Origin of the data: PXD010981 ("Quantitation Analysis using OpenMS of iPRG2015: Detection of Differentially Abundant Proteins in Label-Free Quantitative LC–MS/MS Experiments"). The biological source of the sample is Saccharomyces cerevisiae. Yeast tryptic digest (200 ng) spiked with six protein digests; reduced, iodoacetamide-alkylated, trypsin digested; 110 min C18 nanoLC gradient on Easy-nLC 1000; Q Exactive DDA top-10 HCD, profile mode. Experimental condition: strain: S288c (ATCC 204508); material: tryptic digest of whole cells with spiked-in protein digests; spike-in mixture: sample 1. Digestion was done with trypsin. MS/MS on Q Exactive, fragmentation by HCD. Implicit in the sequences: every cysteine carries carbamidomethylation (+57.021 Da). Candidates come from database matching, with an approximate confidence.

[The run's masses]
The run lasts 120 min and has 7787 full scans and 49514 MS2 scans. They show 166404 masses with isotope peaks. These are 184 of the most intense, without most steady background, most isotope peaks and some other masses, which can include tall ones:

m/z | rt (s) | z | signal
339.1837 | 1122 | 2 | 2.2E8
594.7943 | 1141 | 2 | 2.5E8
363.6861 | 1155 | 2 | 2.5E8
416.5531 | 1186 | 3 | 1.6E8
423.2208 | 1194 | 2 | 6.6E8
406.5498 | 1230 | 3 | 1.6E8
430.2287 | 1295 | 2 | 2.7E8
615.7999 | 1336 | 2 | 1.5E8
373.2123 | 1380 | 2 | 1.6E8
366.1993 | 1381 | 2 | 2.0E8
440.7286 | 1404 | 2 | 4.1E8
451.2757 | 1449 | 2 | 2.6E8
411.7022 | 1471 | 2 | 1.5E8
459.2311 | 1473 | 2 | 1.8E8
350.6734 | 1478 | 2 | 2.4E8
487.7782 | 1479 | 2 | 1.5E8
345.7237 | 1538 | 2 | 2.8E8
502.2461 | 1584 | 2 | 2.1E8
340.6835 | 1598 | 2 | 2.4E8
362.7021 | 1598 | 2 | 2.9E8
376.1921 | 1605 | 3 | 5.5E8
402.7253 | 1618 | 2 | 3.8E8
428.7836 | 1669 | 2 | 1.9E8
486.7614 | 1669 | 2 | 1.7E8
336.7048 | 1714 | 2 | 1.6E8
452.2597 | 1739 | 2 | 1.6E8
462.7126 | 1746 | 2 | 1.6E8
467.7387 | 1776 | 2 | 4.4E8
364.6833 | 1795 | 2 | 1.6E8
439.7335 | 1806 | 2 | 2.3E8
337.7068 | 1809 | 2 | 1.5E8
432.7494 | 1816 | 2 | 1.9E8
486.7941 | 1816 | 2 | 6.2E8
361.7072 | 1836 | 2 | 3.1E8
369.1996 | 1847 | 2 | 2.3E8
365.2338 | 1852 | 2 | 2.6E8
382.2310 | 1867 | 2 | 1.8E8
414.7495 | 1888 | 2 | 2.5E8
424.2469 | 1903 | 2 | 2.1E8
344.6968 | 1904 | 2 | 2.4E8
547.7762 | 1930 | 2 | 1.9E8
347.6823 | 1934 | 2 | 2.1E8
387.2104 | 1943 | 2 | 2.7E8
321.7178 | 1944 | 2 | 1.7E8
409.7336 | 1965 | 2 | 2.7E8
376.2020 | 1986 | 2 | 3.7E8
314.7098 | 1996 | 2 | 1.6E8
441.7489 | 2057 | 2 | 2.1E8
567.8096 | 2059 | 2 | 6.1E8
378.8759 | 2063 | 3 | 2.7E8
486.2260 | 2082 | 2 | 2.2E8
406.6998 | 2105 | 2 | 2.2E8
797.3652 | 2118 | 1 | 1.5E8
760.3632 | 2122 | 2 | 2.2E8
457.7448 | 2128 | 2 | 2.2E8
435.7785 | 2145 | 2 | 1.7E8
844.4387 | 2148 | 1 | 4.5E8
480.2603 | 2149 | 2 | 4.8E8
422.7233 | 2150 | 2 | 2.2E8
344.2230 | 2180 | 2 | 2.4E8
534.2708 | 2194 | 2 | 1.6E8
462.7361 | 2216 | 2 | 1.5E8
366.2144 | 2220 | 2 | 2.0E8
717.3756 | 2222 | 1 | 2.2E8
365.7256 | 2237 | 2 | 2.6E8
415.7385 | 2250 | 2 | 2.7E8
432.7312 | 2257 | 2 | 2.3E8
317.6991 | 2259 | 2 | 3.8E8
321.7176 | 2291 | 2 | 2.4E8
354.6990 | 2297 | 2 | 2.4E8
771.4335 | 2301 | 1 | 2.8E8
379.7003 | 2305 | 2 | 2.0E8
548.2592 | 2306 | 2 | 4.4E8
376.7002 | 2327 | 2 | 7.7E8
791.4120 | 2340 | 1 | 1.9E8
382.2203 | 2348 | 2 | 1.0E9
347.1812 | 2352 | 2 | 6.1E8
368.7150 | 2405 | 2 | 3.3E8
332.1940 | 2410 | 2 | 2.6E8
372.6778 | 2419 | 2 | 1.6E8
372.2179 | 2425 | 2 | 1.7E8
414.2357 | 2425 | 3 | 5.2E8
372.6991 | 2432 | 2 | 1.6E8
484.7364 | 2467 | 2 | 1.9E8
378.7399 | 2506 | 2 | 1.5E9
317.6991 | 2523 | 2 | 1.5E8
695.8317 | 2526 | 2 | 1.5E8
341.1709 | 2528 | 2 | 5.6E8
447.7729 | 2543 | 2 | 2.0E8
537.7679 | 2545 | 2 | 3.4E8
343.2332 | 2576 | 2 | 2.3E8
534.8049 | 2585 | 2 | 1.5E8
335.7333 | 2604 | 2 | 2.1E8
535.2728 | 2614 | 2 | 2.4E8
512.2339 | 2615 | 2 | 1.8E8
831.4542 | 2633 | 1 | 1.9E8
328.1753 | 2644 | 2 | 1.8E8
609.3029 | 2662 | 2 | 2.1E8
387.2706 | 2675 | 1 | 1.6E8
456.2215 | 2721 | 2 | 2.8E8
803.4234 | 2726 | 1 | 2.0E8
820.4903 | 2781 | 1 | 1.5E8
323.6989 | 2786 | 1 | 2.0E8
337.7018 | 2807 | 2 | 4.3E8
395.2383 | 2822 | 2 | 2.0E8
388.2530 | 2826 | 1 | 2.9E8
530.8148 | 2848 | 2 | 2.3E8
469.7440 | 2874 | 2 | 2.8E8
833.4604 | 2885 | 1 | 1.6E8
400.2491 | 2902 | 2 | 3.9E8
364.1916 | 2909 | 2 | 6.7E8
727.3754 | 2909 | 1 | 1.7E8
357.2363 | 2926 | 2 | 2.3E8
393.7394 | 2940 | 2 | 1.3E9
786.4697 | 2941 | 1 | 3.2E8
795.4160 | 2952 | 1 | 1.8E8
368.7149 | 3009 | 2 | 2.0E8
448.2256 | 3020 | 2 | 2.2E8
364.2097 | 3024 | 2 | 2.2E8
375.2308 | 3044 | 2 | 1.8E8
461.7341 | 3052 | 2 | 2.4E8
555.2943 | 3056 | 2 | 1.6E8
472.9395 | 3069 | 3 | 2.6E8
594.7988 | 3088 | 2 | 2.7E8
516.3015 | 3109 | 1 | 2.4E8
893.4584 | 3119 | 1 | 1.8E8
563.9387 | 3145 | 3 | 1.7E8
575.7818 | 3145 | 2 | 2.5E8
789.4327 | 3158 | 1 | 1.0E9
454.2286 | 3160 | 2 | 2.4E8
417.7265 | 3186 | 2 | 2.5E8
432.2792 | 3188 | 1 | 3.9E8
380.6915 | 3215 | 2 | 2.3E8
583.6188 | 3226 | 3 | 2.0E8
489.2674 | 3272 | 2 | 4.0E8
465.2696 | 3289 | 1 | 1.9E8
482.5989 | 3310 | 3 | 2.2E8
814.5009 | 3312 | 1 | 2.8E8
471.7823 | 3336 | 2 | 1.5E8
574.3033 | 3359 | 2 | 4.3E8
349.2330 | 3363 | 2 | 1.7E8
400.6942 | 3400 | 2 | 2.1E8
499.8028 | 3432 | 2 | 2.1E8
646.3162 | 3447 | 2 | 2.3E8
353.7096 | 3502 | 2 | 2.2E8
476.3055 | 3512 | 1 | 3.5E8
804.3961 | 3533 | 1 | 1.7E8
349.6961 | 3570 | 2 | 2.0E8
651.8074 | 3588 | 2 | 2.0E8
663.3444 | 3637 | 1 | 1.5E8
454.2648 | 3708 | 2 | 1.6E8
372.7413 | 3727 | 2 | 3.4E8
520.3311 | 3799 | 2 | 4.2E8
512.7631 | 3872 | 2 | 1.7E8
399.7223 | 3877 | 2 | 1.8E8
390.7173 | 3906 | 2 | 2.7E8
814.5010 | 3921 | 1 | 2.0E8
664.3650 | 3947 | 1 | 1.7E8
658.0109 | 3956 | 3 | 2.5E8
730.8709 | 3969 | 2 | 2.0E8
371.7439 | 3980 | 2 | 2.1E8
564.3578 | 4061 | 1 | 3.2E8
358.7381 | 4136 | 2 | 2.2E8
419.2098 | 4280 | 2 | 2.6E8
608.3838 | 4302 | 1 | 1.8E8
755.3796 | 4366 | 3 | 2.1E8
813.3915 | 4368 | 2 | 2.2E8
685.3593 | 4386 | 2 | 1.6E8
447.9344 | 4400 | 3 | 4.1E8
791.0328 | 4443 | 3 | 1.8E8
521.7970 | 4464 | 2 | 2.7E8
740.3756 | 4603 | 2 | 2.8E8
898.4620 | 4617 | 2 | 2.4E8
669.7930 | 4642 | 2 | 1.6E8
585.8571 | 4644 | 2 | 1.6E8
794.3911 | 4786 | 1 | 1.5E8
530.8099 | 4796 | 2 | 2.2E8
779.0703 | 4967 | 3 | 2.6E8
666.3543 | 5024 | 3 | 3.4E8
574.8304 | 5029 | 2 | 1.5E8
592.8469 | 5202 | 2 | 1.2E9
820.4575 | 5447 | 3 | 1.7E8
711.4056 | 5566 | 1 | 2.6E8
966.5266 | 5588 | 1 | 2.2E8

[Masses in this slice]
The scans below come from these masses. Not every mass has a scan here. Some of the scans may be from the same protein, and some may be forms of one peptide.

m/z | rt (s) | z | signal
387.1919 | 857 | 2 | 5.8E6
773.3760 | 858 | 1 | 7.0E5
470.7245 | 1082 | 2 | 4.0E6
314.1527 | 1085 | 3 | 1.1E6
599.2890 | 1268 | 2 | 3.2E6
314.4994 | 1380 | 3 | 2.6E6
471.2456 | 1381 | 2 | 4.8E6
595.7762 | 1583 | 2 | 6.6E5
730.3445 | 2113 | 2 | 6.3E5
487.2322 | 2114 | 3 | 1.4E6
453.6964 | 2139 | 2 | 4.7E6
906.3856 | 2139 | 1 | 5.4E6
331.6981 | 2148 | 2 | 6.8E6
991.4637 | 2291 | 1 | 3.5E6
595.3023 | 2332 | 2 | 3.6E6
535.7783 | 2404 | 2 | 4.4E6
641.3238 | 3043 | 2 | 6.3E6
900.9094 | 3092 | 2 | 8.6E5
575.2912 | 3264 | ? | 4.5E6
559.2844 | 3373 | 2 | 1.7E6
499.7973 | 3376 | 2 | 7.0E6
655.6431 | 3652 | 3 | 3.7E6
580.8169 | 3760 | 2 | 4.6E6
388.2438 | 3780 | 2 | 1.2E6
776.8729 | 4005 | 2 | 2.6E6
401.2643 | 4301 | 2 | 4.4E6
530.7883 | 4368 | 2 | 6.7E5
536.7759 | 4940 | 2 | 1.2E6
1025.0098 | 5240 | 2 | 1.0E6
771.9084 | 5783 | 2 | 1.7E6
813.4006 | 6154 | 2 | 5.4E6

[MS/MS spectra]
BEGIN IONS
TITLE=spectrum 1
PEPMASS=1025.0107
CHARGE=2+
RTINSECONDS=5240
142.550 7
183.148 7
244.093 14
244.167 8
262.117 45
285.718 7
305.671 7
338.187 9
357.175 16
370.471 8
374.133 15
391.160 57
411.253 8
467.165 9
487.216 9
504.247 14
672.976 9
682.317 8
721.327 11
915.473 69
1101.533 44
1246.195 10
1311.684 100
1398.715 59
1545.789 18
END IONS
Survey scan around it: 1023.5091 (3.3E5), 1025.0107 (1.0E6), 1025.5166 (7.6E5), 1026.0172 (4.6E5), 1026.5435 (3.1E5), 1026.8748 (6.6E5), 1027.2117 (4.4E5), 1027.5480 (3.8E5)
Peak annotations:
* 915.473 = y8
* 1101.533 = y10
* 1311.684 = y12
* 1398.715 = y13
* 1545.789 = y14
* 262.117 = b2
* 391.160 = b3
* 504.247 = b4
* 374.133 = b3-NH3
* 487.216 = b4-NH3
* 721.327 = b6-NH3
* 244.093 = NE internal
* 357.175 = NEL internal
First choice: FNELFSPIGEPTQEEALK, probability 0.90
Protein: Vacuolar protein sorting-associated protein 9 (VPS9, P54787)

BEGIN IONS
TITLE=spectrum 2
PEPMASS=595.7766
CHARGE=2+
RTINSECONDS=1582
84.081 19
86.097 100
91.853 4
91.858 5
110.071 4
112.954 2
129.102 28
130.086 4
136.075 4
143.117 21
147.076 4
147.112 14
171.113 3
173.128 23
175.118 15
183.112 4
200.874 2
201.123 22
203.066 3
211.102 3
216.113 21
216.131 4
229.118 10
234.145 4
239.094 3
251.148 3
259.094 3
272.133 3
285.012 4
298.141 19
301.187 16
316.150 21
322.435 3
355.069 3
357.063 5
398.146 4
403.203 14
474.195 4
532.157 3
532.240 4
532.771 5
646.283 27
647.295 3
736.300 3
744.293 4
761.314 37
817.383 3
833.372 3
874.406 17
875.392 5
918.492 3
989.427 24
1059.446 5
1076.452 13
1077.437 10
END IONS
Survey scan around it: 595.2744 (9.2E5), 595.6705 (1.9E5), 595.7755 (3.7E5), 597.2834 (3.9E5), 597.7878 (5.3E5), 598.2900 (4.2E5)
Peak annotations:
* 175.118 = y1
* 403.203 = y3
* 532.240 = y4
* 646.283 = y5
* 761.314 = y6
* 874.406 = y7
* 989.427 = y8
* 1076.452 = y9
* 201.123 = b2
* 316.150 = b3
* 272.133 = y2-NH3
* 744.293 = y6-NH3
* 1059.446 = y9-NH3
* 183.112 = b2-H2O
* 298.141 = b3-H2O
* 173.128 = a2
* 203.066 = SD internal
* 229.118 = DL internal
* 86.097 = L/I immonium
First choice: LSDLDNENNR isolated at M+1, probability 0.99
Protein: Conserved oligomeric Golgi complex subunit 7 (COG7, P53195)

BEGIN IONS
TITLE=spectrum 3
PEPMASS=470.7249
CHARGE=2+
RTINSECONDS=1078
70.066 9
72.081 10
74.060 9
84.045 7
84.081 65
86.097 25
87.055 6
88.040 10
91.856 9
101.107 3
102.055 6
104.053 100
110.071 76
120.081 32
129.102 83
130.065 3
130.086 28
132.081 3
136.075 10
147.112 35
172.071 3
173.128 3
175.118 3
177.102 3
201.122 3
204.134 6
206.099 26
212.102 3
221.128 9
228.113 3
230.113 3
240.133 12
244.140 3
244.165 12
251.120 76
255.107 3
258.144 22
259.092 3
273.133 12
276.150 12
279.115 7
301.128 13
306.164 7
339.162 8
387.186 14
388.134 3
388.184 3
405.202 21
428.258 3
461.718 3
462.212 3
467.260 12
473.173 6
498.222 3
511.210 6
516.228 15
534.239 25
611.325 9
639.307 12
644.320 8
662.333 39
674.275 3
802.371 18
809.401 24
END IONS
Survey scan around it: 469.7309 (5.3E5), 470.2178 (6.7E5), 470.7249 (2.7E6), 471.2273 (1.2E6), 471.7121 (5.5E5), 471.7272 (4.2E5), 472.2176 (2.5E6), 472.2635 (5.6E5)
Peak annotations:
* 147.112 = y1
* 534.239 = y4
* 662.333 = y5
* 809.401 = y6
* 279.115 = b2
* 129.102 = y1-H2O
* 130.086 = y1-NH3
* 258.144 = y2-H2O
* 387.186 = y3-H2O
* 516.228 = y4-H2O
* 644.320 = y5-H2O
* 251.120 = a2
* 461.718 = precursor-H2O++
* 462.212 = precursor-NH3++
* 259.092 = EE internal
* 388.134 = EEE internal
* 84.045 = E-H2O immonium
* 84.081 = K-NH3 immonium
* 101.107 = K immonium
* 102.055 = E immonium
* 104.053 = M immonium
* 120.081 = F immonium
First choice: MFKEEEK, probability 0.99
Protein: Zuotin (ZUO1, P32527)

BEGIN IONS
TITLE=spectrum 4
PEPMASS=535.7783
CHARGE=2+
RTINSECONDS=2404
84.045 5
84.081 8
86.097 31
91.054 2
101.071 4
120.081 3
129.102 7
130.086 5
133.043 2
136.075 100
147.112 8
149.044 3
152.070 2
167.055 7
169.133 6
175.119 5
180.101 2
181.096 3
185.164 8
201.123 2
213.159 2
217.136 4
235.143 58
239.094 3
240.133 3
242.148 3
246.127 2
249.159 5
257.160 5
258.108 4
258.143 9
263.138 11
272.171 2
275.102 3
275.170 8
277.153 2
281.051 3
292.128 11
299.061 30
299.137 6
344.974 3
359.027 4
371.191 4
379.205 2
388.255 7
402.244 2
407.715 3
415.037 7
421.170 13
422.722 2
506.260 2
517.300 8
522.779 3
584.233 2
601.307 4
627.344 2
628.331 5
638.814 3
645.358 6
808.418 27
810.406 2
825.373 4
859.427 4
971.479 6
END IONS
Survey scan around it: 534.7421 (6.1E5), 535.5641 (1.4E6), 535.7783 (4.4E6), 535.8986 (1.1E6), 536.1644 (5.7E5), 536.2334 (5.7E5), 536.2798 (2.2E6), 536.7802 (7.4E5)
Peak annotations:
* 147.112 = y1
* 275.170 = y2
* 388.255 = y3
* 517.300 = y4
* 645.358 = y5
* 808.418 = y6
* 971.479 = y7
* 263.138 = b2
* 129.102 = y1-H2O
* 130.086 = y1-NH3
* 257.160 = y2-H2O
* 258.143 = y2-NH3
* 627.344 = y5-H2O
* 628.331 = y5-NH3
* 235.143 = a2
* 242.148 = IQ internal
* 258.108 = QE internal
* 292.128 = YQ internal
* 371.191 = QEI internal
* 421.170 = YQE internal
* 584.233 = YYQE internal
* 84.045 = E-H2O immonium
* 84.081 = K-NH3 immonium
* 86.097 = L/I immonium
* 101.071 = Q immonium
* 136.075 = Y immonium
First choice: VYYQEIQK, probability 0.99
Protein: RNA polymerase-associated protein RTF1 (RTF1, P53064)

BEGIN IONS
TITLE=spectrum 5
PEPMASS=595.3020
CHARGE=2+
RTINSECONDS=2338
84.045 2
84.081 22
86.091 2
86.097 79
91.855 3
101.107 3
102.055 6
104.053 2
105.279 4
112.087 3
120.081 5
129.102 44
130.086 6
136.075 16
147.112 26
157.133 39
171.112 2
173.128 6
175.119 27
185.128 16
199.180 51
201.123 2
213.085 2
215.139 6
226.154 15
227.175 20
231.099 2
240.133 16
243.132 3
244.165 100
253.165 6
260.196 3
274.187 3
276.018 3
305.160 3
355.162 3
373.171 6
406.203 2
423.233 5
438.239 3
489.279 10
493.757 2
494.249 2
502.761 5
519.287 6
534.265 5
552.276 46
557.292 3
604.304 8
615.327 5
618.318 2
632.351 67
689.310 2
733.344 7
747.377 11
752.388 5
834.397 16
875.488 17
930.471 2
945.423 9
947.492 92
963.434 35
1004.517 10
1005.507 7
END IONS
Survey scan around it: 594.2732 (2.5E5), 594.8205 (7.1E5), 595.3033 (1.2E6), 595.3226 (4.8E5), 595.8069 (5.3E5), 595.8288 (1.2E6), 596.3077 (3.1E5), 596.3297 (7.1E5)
Peak annotations:
* 175.119 = y1
* 274.187 = y2
* 489.279 = y4
* 604.304 = y5
* 733.344 = y6
* 834.397 = y7
* 963.434 = y8
* 227.175 = b2
* 945.423 = y8-H2O
* 199.180 = a2
* 84.045 = E-H2O immonium
* 86.097 = L/I immonium
* 102.055 = E immonium
* 112.087 = R-NH3 immonium
First choice: LIETEDTNVR, probability 0.90
Protein: 3-keto-steroid reductase ERG27 (ERG27, Q12452)

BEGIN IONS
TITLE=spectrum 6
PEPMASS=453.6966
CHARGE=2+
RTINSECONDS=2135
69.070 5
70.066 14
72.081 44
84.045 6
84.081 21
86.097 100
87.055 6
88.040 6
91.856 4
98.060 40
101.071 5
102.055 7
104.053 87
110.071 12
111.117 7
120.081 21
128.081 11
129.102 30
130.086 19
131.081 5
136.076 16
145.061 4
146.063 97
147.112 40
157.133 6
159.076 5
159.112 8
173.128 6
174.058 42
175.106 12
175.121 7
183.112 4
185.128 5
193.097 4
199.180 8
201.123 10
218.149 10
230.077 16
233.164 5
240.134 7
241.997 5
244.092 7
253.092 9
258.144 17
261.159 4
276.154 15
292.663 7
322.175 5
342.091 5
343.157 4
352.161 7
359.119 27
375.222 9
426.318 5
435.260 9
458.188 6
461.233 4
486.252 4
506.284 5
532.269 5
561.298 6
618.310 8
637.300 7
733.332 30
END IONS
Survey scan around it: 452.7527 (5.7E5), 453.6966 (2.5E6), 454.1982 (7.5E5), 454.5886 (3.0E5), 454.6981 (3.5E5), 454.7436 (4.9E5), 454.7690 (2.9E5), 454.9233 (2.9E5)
Peak annotations:
* 147.112 = y1
* 276.154 = y2
* 375.222 = y3
* 618.310 = y5
* 733.332 = y6
* 174.058 = b1
* 129.102 = y1-H2O
* 130.086 = y1-NH3
* 258.144 = y2-H2O
* 486.252 = y4-H2O
* 146.063 = a1
* 230.077 = DN internal
* 244.092 = NE internal
* 343.157 = NEV internal
* 359.119 = DNE internal
* 458.188 = DNEV internal
* 72.081 = V immonium
* 84.045 = E-H2O immonium
* 84.081 = K-NH3 immonium
* 87.055 = N immonium
* 88.040 = D immonium
* 102.055 = E immonium
* 104.053 = M immonium
First choice: (+42.01)-MDNEVEK, probability 0.99
Protein: Eukaryotic peptide chain release factor subunit 1 (SUP45, P12385)

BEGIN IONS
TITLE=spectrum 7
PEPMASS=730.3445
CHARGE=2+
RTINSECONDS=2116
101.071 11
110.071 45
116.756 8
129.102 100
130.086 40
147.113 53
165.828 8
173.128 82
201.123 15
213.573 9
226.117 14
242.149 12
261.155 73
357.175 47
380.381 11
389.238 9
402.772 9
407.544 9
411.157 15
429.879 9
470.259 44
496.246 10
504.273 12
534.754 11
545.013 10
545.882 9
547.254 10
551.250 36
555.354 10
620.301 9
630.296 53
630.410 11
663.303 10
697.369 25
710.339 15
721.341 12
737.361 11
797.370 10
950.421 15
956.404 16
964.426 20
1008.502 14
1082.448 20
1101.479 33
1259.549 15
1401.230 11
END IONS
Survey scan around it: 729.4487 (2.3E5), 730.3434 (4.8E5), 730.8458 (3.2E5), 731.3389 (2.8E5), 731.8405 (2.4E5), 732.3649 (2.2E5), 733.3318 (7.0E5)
Peak annotations:
* 147.113 = y1
* 261.155 = y2
* 504.273 = y5
* 964.426 = y9
* 1101.479 = y10
* 551.250 = y10++
* 1259.549 = y12
* 630.296 = y12++
* 201.123 = b2
* 496.246 = b5
* 710.339 = b7
* 956.404 = b9
* 129.102 = y1-H2O
* 130.086 = y1-NH3
* 1082.448 = b11-H2O
* 173.128 = a2
* 721.341 = precursor-H2O++
* 411.157 = GTHD internal
* 110.071 = H immonium
First choice: TVGTHDVMDGSVNK, probability 0.99
Protein: ATP-dependent RNA helicase HCA4 (HCA4, P20448) (or a close relative)

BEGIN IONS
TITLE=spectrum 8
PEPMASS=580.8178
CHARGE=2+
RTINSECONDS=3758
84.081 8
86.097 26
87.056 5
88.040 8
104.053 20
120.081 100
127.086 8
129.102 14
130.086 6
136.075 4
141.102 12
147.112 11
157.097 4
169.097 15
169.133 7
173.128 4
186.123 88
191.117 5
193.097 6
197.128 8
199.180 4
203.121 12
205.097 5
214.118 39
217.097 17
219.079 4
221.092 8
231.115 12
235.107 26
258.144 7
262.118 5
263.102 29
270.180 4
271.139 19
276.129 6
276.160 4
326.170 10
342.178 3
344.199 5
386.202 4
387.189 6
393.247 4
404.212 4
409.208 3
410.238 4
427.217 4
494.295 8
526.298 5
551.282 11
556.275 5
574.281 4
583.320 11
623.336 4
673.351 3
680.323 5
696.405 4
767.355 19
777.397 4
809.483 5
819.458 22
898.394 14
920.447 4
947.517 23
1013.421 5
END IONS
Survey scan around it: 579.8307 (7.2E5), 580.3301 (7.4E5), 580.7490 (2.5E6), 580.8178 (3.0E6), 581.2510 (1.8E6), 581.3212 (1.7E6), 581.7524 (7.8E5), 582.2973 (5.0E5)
Peak annotations:
* 147.112 = y1
* 393.247 = y3
* 494.295 = y4
* 623.336 = y5
* 819.458 = y7
* 947.517 = y9
* 214.118 = b2
* 271.139 = b3
* 342.178 = b4
* 129.102 = y1-H2O
* 130.086 = y1-NH3
* 87.056 = a1
* 186.123 = a2
* 141.102 = AP-CO internal
* 157.097 = VG internal
* 169.097 = AP internal
* 169.133 = PV-CO internal
* 197.128 = PV internal
* 326.170 = PVE internal
* 427.217 = PVET internal
* 673.351 = PVETFV internal
* 84.081 = K-NH3 immonium
* 120.081 = F immonium
First choice: NVGAPVETFVK, probability 0.99
Protein: Uncharacterized hydrolase YOR131C (YOR131C, Q12486)

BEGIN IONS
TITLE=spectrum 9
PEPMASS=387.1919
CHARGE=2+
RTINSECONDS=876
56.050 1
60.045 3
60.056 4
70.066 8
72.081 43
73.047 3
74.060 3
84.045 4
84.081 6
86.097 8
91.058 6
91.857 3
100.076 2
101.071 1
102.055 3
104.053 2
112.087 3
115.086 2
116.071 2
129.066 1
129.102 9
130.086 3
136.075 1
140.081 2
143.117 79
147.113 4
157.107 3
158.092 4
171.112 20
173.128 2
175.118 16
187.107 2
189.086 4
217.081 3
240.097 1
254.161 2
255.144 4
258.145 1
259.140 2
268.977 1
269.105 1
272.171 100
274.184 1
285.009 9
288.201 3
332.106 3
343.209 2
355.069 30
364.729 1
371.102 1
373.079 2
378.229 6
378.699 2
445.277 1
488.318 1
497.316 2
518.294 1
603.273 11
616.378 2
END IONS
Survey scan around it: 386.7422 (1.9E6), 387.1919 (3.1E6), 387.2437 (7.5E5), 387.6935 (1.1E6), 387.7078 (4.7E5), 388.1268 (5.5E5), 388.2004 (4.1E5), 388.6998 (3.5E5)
Peak annotations:
* 175.118 = y1
* 272.171 = y2
* 603.273 = y5
* 171.112 = b2
* 258.145 = b3
* 157.107 = y1-H2O
* 158.092 = y1-NH3
* 254.161 = y2-H2O
* 255.144 = y2-NH3
* 143.117 = a2
* 187.107 = VS internal
* 189.086 = SE-CO internal
* 217.081 = SE internal
* 332.106 = SED internal
* 60.045 = S immonium
* 70.066 = P immonium
* 72.081 = V immonium
* 84.045 = E-H2O immonium
* 102.055 = E immonium
* 112.087 = R-NH3 immonium
First choice: AVSEDPR, probability 0.85; anything else, probability 0.15
Protein: Zuotin (ZUO1, P32527)

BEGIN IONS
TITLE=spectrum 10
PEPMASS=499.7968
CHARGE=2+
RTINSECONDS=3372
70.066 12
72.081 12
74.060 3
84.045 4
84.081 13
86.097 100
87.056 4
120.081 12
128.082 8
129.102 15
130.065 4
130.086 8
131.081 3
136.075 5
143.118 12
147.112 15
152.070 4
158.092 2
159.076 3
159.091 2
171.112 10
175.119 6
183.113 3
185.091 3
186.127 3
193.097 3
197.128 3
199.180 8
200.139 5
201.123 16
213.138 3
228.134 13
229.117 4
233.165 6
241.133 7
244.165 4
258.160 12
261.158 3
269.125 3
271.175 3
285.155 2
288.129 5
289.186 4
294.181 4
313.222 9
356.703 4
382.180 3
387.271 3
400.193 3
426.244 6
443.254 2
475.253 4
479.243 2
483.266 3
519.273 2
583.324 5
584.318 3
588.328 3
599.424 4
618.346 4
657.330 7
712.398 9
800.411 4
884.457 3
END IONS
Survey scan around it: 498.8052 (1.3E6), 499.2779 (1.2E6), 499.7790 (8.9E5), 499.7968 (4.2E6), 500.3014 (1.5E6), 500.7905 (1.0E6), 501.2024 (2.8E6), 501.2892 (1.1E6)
Peak annotations: -
First choice: unknown

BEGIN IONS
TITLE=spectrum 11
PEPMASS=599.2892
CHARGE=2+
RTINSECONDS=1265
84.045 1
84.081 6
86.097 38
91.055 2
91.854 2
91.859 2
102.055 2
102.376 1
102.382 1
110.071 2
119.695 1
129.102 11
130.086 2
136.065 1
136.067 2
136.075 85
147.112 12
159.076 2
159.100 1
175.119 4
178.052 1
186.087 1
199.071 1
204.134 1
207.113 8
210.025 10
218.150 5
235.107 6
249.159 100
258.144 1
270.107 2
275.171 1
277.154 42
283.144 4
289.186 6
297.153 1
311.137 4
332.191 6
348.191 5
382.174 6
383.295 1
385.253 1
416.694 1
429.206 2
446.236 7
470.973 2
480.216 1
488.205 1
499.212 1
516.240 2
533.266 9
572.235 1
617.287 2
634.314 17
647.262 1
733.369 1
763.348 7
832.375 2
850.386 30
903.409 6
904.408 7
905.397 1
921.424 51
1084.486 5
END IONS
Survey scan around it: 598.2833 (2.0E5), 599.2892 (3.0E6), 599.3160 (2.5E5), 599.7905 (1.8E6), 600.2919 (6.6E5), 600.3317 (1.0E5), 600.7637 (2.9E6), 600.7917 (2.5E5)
Peak annotations:
* 147.112 = y1
* 275.171 = y2
* 332.191 = y3
* 446.236 = y4
* 533.266 = y5
* 634.314 = y6
* 763.348 = y7
* 850.386 = y8
* 921.424 = y9
* 1084.486 = y10
* 277.154 = b2
* 348.191 = b3
* 129.102 = y1-H2O
* 130.086 = y1-NH3
* 258.144 = y2-NH3
* 429.206 = y4-NH3
* 516.240 = y5-NH3
* 617.287 = y6-NH3
* 832.375 = y8-H2O
* 416.694 = y8-H2O++
* 903.409 = y9-H2O
* 905.397 = b9-H2O
* 249.159 = a2
* 159.076 = AS internal
* 186.087 = GQ internal
* 207.113 = YA-CO internal
* 235.107 = YA internal
* 84.045 = E-H2O immonium
* 84.081 = K-NH3 immonium
* 86.097 = L/I immonium
* 102.055 = E immonium
* 136.075 = Y immonium
* 904.408 = y9-H2O isotope
First choice: LYASETSNGQK, probability 0.99
Protein: Ubiquitin-conjugating enzyme E2 1 (UBC1, P21734)

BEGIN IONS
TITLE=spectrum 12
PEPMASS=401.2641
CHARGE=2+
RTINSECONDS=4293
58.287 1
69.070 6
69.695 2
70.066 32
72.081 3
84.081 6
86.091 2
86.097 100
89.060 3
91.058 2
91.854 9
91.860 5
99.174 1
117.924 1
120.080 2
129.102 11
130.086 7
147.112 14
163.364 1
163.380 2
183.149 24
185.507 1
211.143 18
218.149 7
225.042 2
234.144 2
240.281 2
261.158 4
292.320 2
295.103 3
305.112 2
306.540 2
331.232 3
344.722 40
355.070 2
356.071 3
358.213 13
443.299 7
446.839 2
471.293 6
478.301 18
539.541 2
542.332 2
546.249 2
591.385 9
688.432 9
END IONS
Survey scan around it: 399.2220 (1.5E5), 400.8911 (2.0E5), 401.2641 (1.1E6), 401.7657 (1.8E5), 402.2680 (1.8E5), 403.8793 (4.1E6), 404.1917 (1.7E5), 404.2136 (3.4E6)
Peak annotations:
* 147.112 = y1
* 218.149 = y2
* 331.232 = y3
* 478.301 = y4
* 591.385 = y5
* 688.432 = y6
* 344.722 = y6++
* 211.143 = b2
* 471.293 = b4
* 129.102 = y1-H2O
* 130.086 = y1-NH3
* 183.149 = a2
* 443.299 = a4
* 261.158 = LF internal
* 358.213 = PLF internal
* 542.332 = PLFIA internal
* 70.066 = P immonium
* 84.081 = K-NH3 immonium
* 86.097 = L/I immonium
* 120.080 = F immonium
First choice: IPLFIAK, probability 0.99
Protein: Serine/threonine-protein phosphatase 2A 56 kDa regulatory subunit delta isoform (RTS1, P38903)

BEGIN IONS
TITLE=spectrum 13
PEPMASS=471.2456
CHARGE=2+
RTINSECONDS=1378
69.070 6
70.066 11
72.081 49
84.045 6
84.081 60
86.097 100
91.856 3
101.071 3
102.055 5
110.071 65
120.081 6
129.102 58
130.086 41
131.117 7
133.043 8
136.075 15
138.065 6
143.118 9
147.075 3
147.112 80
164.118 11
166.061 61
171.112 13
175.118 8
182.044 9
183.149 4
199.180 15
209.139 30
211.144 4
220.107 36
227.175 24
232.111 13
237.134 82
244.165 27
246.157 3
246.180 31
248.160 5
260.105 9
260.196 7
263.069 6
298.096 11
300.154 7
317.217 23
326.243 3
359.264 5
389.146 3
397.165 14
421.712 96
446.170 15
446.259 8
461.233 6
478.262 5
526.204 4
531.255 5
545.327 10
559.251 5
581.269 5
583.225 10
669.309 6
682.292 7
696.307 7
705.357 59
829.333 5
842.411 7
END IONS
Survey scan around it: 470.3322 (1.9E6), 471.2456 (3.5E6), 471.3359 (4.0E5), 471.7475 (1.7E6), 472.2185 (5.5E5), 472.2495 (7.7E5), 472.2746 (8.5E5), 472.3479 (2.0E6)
Peak annotations:
* 147.112 = y1
* 260.196 = y2
* 317.217 = y3
* 446.259 = y4
* 545.327 = y5
* 705.357 = y6
* 842.411 = y7
* 421.712 = y7++
* 237.134 = b2
* 397.165 = b3
* 682.292 = b6
* 129.102 = y1-H2O
* 130.086 = y1-NH3
* 209.139 = a2
* 143.118 = GI-CO internal
* 171.112 = GI internal
* 232.111 = CV-CO internal
* 260.105 = CV internal
* 298.096 = HC internal
* 300.154 = EGI internal
* 389.146 = CVE internal
* 446.170 = CVEG internal
* 526.204 = HCVE internal
* 72.081 = V immonium
* 84.045 = E-H2O immonium
* 84.081 = K-NH3 immonium
* 86.097 = L/I immonium
* 102.055 = E immonium
* 110.071 = H immonium
* 133.043 = C(cam) immonium
First choice: VHCVEGIK, probability 0.99
Protein: Fumarate hydratase, mitochondrial (FUM1, P08417)

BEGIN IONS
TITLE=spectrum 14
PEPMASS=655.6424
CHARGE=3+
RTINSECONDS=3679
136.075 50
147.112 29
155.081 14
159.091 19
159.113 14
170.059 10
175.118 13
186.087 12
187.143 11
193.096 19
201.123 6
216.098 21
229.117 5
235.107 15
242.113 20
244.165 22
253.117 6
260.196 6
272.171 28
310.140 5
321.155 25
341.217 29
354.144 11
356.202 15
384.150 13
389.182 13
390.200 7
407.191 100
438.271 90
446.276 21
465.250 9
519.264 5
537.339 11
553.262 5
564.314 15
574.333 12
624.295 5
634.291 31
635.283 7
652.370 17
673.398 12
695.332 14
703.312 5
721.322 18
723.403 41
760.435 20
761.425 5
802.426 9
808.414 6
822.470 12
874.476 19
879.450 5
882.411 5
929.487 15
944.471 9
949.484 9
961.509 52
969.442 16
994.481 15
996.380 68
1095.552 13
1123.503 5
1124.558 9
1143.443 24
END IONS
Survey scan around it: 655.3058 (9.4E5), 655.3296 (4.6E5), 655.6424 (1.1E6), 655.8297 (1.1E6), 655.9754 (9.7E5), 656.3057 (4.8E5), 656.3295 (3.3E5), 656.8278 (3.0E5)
Peak annotations:
* 147.112 = y1
* 244.165 = y2
* 341.217 = y3
* 438.271 = y4
* 537.339 = y5
* 652.370 = y6
* 723.403 = y7
* 822.470 = y8
* 356.202 = b3
* 519.264 = b4
* 634.291 = b5
* 721.322 = b6
* 996.380 = b8
* 1143.443 = b9
* 703.312 = b6-H2O
* 136.075 = Y immonium
First choice: RAQYDSCDFVADVPPPK, probability 0.99
Protein: Zuotin (ZUO1, P32527)

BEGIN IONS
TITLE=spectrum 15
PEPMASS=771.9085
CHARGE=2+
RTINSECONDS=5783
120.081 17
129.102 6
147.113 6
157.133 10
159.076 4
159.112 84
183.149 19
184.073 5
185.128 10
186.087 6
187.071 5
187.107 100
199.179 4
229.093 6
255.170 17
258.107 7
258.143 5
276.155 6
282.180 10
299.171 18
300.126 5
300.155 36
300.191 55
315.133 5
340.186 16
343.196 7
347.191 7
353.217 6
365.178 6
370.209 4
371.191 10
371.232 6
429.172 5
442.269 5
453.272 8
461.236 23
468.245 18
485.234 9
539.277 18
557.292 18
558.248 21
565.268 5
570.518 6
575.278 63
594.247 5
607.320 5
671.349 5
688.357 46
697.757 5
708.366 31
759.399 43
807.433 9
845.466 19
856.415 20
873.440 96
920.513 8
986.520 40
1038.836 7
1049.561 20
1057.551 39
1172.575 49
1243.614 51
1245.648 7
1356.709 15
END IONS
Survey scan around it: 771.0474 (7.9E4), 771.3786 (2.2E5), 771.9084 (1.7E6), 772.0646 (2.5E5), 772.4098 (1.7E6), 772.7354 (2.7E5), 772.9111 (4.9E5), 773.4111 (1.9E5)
Peak annotations:
* 147.113 = y1
* 276.155 = y2
* 347.191 = y3
* 461.236 = y4
* 575.278 = y5
* 688.357 = y6
* 759.399 = y7
* 873.440 = y8
* 986.520 = y9
* 1057.551 = y10
* 1172.575 = y11
* 1243.614 = y12
* 1356.709 = y13
* 187.107 = b2
* 300.191 = b3
* 371.232 = b4
* 557.292 = b6
* 129.102 = y1-H2O
* 258.143 = y2-H2O
* 558.248 = y5-NH3
* 371.191 = y7-H2O++
* 856.415 = y8-NH3
* 282.180 = b3-H2O
* 353.217 = b4-H2O
* 468.245 = b5-H2O
* 539.277 = b6-H2O
* 159.112 = a2
* 157.133 = LA-CO internal
* 159.076 = AD-CO internal
* 185.128 = LA internal
* 186.087 = NA internal
* 187.071 = AD internal
* 229.093 = NN internal
* 258.107 = ADA internal
* 299.171 = ALN internal
* 300.155 = LAD internal
* 370.209 = ALNA internal
* 429.172 = NNAE internal
First choice: SVLADALNAINNAEK, probability 0.99
Protein: Small ribosomal subunit protein uS8A (RPS22A, P0C0W1) (or a close relative)

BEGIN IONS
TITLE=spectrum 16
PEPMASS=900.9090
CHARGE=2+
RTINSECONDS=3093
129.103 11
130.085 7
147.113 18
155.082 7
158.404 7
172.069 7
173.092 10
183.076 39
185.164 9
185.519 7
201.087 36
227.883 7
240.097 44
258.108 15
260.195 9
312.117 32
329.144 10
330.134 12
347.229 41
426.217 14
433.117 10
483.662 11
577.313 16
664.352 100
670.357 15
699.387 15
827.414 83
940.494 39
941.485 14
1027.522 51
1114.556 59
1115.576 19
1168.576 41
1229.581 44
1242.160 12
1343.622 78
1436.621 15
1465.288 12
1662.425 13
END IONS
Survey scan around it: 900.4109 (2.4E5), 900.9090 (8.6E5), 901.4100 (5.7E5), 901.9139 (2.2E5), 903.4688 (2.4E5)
Peak annotations:
* 147.113 = y1
* 260.195 = y2
* 347.229 = y3
* 577.313 = y5
* 664.352 = y6
* 827.414 = y7
* 940.494 = y8
* 1027.522 = y9
* 1114.556 = y10
* 1229.581 = y11
* 1343.622 = y12
* 201.087 = b2
* 330.134 = b3
* 129.103 = y1-H2O
* 130.085 = y1-NH3
* 183.076 = b2-H2O
* 312.117 = b3-H2O
* 173.092 = a2
* 240.097 = EQ-H2O internal
* 258.108 = EQ internal
* 329.144 = AEQ internal
First choice: EAEQNDSSLYSTESLK, probability 0.99
Protein: Conserved oligomeric Golgi complex subunit 7 (COG7, P53195)

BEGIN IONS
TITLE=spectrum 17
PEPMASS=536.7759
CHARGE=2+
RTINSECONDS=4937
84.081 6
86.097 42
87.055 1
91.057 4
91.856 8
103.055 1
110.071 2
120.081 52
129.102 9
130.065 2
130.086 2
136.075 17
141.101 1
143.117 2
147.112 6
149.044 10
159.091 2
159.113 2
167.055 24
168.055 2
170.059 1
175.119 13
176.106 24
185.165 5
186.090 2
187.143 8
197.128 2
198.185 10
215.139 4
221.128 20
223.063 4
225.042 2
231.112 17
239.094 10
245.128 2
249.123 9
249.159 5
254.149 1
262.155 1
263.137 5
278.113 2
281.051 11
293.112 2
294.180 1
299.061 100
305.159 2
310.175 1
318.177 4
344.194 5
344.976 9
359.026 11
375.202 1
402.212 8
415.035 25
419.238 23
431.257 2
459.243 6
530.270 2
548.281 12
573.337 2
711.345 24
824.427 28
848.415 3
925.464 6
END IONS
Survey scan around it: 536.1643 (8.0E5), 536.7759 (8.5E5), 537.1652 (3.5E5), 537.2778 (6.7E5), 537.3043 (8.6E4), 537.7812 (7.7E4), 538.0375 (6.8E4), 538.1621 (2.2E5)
Peak annotations:
* 175.119 = y1
* 419.238 = y3
* 548.281 = y4
* 711.345 = y5
* 824.427 = y6
* 249.123 = b2
* 305.159 = y2-NH3
* 402.212 = y3-NH3
* 530.270 = y4-H2O
* 231.112 = b2-H2O
* 344.194 = b3-H2O
* 221.128 = a2
* 187.143 = TL-CO internal
* 197.128 = TL-H2O internal
* 215.139 = TL internal
* 245.128 = PF internal
* 293.112 = YE internal
* 86.097 = L/I immonium
* 120.081 = F immonium
* 136.075 = Y immonium
First choice: FTLYEPFR, probability 0.99
Protein: Vacuolar protein sorting-associated protein 9 (VPS9, P54787)

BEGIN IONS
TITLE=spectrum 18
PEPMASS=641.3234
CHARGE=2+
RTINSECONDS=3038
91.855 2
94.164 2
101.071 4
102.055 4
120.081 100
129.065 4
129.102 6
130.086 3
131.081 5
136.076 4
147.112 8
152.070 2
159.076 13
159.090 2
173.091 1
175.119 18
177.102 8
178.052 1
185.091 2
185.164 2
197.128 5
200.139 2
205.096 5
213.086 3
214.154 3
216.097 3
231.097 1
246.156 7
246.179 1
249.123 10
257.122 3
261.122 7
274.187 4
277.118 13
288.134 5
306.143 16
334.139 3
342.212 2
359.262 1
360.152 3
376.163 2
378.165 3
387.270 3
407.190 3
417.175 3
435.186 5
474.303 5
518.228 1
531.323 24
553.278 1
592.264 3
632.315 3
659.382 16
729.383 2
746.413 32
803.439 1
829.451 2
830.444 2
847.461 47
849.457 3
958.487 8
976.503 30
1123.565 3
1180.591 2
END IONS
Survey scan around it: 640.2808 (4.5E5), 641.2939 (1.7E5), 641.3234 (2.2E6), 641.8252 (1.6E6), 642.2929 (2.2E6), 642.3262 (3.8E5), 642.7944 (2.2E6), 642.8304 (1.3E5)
Peak annotations:
* 175.119 = y1
* 274.187 = y2
* 387.270 = y3
* 474.303 = y4
* 531.323 = y5
* 659.382 = y6
* 746.413 = y7
* 847.461 = y8
* 976.503 = y9
* 1123.565 = y10
* 1180.591 = y11
* 159.076 = b2
* 306.143 = b3
* 435.186 = b4
* 729.383 = y7-NH3
* 829.451 = y8-H2O
* 958.487 = y9-H2O
* 288.134 = b3-H2O
* 417.175 = b4-H2O
* 518.228 = b5-H2O
* 131.081 = a2
* 407.190 = a4
* 632.315 = precursor-H2O++
* 177.102 = GF-CO internal
* 205.096 = GF internal
* 213.086 = ET-H2O internal
* 216.097 = SQ internal
* 231.097 = ET internal
* 249.123 = FE-CO internal
* 277.118 = FE internal
* 334.139 = GFE internal
* 360.152 = SQGS internal
* 378.165 = FET internal
* 101.071 = Q immonium
* 102.055 = E immonium
* 120.081 = F immonium
First choice: TGFETSQGSLVR, probability 0.99
Protein: Endoplasmic reticulum transmembrane helix translocase (SPF1, P39986)

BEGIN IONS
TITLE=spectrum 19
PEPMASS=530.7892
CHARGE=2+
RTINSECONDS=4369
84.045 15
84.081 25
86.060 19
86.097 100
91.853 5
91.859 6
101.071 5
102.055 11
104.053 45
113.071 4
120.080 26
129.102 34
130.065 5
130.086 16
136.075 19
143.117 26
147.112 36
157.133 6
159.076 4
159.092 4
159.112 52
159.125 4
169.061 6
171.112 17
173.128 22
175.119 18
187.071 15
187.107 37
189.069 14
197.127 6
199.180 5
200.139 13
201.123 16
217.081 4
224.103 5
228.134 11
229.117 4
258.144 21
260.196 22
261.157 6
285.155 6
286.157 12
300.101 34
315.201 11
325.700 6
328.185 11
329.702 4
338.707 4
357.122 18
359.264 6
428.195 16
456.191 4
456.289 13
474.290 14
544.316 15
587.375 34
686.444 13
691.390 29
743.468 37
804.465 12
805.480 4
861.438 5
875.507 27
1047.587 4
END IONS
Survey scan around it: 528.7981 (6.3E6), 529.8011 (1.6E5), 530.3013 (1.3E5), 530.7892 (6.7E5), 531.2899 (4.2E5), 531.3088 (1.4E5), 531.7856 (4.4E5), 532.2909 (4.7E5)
Peak annotations:
* 147.112 = y1
* 260.196 = y2
* 359.264 = y3
* 474.290 = y4
* 587.375 = y5
* 686.444 = y6
* 743.468 = y7
* 187.071 = b2
* 129.102 = y1-H2O
* 130.086 = y1-NH3
* 169.061 = b2-H2O
* 300.101 = b3-H2O
* 357.122 = b4-H2O
* 456.191 = b5-H2O
* 102.055 = a1
* 159.076 = a2
* 189.069 = GM internal
* 201.123 = ID-CO internal
* 229.117 = ID internal
* 328.185 = VID internal
* 84.045 = E-H2O immonium
* 84.081 = K-NH3 immonium
* 86.097 = L/I immonium
* 104.053 = M immonium
First choice: EGMGVIDVIK, probability 0.99
Protein: Asparagine synthetase domain-containing protein YML096W (YML096W, Q04489)

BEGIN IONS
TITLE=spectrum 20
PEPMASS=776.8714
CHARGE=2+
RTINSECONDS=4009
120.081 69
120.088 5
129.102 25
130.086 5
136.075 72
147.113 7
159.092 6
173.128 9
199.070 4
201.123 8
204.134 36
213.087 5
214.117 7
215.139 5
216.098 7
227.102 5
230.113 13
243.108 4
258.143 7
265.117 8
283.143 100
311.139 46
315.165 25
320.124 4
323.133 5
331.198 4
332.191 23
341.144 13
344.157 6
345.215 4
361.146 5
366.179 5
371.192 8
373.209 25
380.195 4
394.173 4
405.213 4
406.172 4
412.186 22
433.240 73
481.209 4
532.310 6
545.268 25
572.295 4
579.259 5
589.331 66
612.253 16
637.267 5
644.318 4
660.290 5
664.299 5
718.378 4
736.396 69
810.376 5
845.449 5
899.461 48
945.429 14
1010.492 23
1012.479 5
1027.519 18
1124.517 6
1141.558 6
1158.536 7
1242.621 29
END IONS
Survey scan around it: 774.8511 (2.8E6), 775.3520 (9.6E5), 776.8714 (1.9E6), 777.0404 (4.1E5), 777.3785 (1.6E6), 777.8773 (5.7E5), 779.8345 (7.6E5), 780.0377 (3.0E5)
Peak annotations:
* 147.113 = y1
* 204.134 = y2
* 332.191 = y3
* 433.240 = y4
* 532.310 = y5
* 589.331 = y6
* 736.396 = y7
* 899.461 = y8
* 1027.519 = y9
* 1141.558 = y10
* 1242.621 = y11
* 311.139 = b2
* 412.186 = b3
* 129.102 = y1-H2O
* 130.086 = y1-NH3
* 315.165 = y3-NH3
* 1010.492 = y9-NH3
* 394.173 = b3-H2O
* 637.267 = b5-NH3
* 283.143 = a2
* 173.128 = VT-CO internal
* 201.123 = VT internal
* 216.098 = TN internal
* 230.113 = TQ internal
* 243.108 = NQ internal
* 258.143 = GVT internal
* 265.117 = YT internal
* 344.157 = TNQ internal
* 405.213 = FGVT internal
* 406.172 = NQY internal
* 120.081 = F immonium
* 136.075 = Y immonium
First choice: FYTNQYFGVTQGK, probability 0.99
Protein: RNA polymerase-associated protein RTF1 (RTF1, P53064)

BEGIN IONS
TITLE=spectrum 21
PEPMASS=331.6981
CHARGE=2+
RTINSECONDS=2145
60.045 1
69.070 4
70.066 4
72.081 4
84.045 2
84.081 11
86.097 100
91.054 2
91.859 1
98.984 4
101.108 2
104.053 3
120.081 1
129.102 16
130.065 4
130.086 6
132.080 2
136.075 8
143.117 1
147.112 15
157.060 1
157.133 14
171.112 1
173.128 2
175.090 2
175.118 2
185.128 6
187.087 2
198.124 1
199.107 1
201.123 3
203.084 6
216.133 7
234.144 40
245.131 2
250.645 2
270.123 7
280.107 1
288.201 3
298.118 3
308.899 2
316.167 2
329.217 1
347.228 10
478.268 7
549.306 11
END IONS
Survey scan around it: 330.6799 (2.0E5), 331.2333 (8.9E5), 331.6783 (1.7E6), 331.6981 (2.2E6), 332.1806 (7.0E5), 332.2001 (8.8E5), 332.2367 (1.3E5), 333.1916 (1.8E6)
Peak annotations: -
First choice: unknown

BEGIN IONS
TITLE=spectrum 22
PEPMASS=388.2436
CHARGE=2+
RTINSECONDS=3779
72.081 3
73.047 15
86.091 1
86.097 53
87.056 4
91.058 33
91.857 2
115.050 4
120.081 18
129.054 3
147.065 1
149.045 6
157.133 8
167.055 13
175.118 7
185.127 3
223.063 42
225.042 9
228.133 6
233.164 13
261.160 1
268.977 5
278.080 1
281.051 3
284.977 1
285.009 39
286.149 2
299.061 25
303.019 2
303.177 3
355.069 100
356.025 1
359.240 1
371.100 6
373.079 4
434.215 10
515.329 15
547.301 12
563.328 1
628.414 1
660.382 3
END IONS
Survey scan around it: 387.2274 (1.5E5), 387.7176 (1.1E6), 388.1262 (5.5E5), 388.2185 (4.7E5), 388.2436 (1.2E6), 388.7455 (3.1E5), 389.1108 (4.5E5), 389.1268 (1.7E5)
Peak annotations:
* 175.118 = y1
* 359.240 = y3
* 515.329 = y5
* 628.414 = y6
* 261.160 = b2
* 233.164 = a2
* 228.133 = GVA internal
* 72.081 = V immonium
* 86.097 = L/I immonium
* 120.081 = F immonium
First choice: FIGVALR, probability 0.50; anything else, probability 0.50
Protein: Large ribosomal subunit protein bL27m (MRP7, P12687), if the peptide is right

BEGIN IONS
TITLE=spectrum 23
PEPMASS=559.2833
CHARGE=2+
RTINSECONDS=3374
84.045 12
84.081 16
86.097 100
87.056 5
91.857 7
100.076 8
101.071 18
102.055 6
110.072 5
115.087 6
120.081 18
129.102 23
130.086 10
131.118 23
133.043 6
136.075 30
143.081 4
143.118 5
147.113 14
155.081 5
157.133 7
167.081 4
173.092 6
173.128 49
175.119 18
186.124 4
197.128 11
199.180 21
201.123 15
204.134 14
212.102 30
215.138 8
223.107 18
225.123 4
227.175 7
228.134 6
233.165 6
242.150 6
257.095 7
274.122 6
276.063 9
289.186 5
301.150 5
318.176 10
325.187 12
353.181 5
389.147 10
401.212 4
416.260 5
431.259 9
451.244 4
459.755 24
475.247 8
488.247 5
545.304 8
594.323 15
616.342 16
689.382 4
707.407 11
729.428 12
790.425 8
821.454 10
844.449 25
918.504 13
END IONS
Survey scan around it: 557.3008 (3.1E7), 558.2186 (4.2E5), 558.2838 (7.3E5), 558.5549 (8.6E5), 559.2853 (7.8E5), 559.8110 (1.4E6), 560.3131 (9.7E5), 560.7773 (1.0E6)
Peak annotations:
* 175.119 = y1
* 416.260 = y3
* 545.304 = y4
* 616.342 = y5
* 729.428 = y6
* 844.449 = y7
* 274.122 = b2
* 389.147 = b3
* 84.045 = E-H2O immonium
* 86.097 = L/I immonium
* 101.071 = Q immonium
* 102.055 = E immonium
* 133.043 = C(cam) immonium
First choice: LCDLAELQR, probability 0.99
Protein: DnaJ-like chaperone JEM1 (JEM1, P40358)

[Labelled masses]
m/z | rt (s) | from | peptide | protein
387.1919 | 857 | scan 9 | AVSEDPR | ZUO1
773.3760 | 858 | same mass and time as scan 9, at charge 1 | AVSEDPR | ZUO1
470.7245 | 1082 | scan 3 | MFKEEEK | ZUO1
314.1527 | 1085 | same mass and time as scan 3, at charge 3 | MFKEEEK | ZUO1
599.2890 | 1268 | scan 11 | LYASETSNGQK | UBC1
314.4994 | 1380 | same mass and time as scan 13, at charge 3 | VHCVEGIK | FUM1
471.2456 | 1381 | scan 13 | VHCVEGIK | FUM1
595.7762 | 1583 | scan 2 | LSDLDNENNR isolated at M+1 | COG7
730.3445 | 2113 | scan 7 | TVGTHDVMDGSVNK | HCA4 (or a close relative)
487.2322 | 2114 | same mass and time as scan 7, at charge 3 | TVGTHDVMDGSVNK | HCA4 (or a close relative)
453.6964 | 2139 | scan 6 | (+42.01)-MDNEVEK | SUP45
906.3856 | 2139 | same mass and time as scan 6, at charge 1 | (+42.01)-MDNEVEK | SUP45
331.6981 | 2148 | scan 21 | unlabelled | -
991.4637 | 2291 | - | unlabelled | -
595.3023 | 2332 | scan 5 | LIETEDTNVR | ERG27
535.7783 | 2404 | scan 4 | VYYQEIQK | RTF1
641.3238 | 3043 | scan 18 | TGFETSQGSLVR | SPF1
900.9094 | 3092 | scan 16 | EAEQNDSSLYSTESLK | COG7
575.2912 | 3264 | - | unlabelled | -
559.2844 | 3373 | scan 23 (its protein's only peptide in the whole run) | LCDLAELQR | JEM1 (rests on one peptide)
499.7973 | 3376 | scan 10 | unlabelled | -
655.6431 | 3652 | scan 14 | RAQYDSCDFVADVPPPK | ZUO1
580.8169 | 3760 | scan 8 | NVGAPVETFVK | YOR131C
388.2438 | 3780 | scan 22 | FIGVALR (uncertain) | MRP7, if the peptide is right
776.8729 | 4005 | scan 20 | FYTNQYFGVTQGK | RTF1
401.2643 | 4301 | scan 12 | IPLFIAK | RTS1
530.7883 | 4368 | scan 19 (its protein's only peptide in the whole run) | EGMGVIDVIK | YML096W (rests on one peptide)
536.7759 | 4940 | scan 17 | FTLYEPFR | VPS9
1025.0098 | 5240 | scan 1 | FNELFSPIGEPTQEEALK | VPS9
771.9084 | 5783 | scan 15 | SVLADALNAINNAEK | RPS22A (or a close relative)
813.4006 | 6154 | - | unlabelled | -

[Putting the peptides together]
- Scans 1 and 17: 2 peptides of Vacuolar protein sorting-associated protein 9 (VPS9, P54787). These scans cover residues 116-123 and 370-387 of its 451 residues.
- Scans 2 and 16: 2 peptides of Conserved oligomeric Golgi complex subunit 7 (COG7, P53195). These scans cover residues 91-106 and 135-144 of its 279 residues.
- Scans 3, 9 and 14: 3 peptides of Zuotin (ZUO1, P32527). These scans cover residues 161-177, 279-285 and 288-294 of its 433 residues.
- Scans 4 and 20: 2 peptides of RNA polymerase-associated protein RTF1 (RTF1, P53064). These scans cover residues 306-318 and 496-503 of its 558 residues.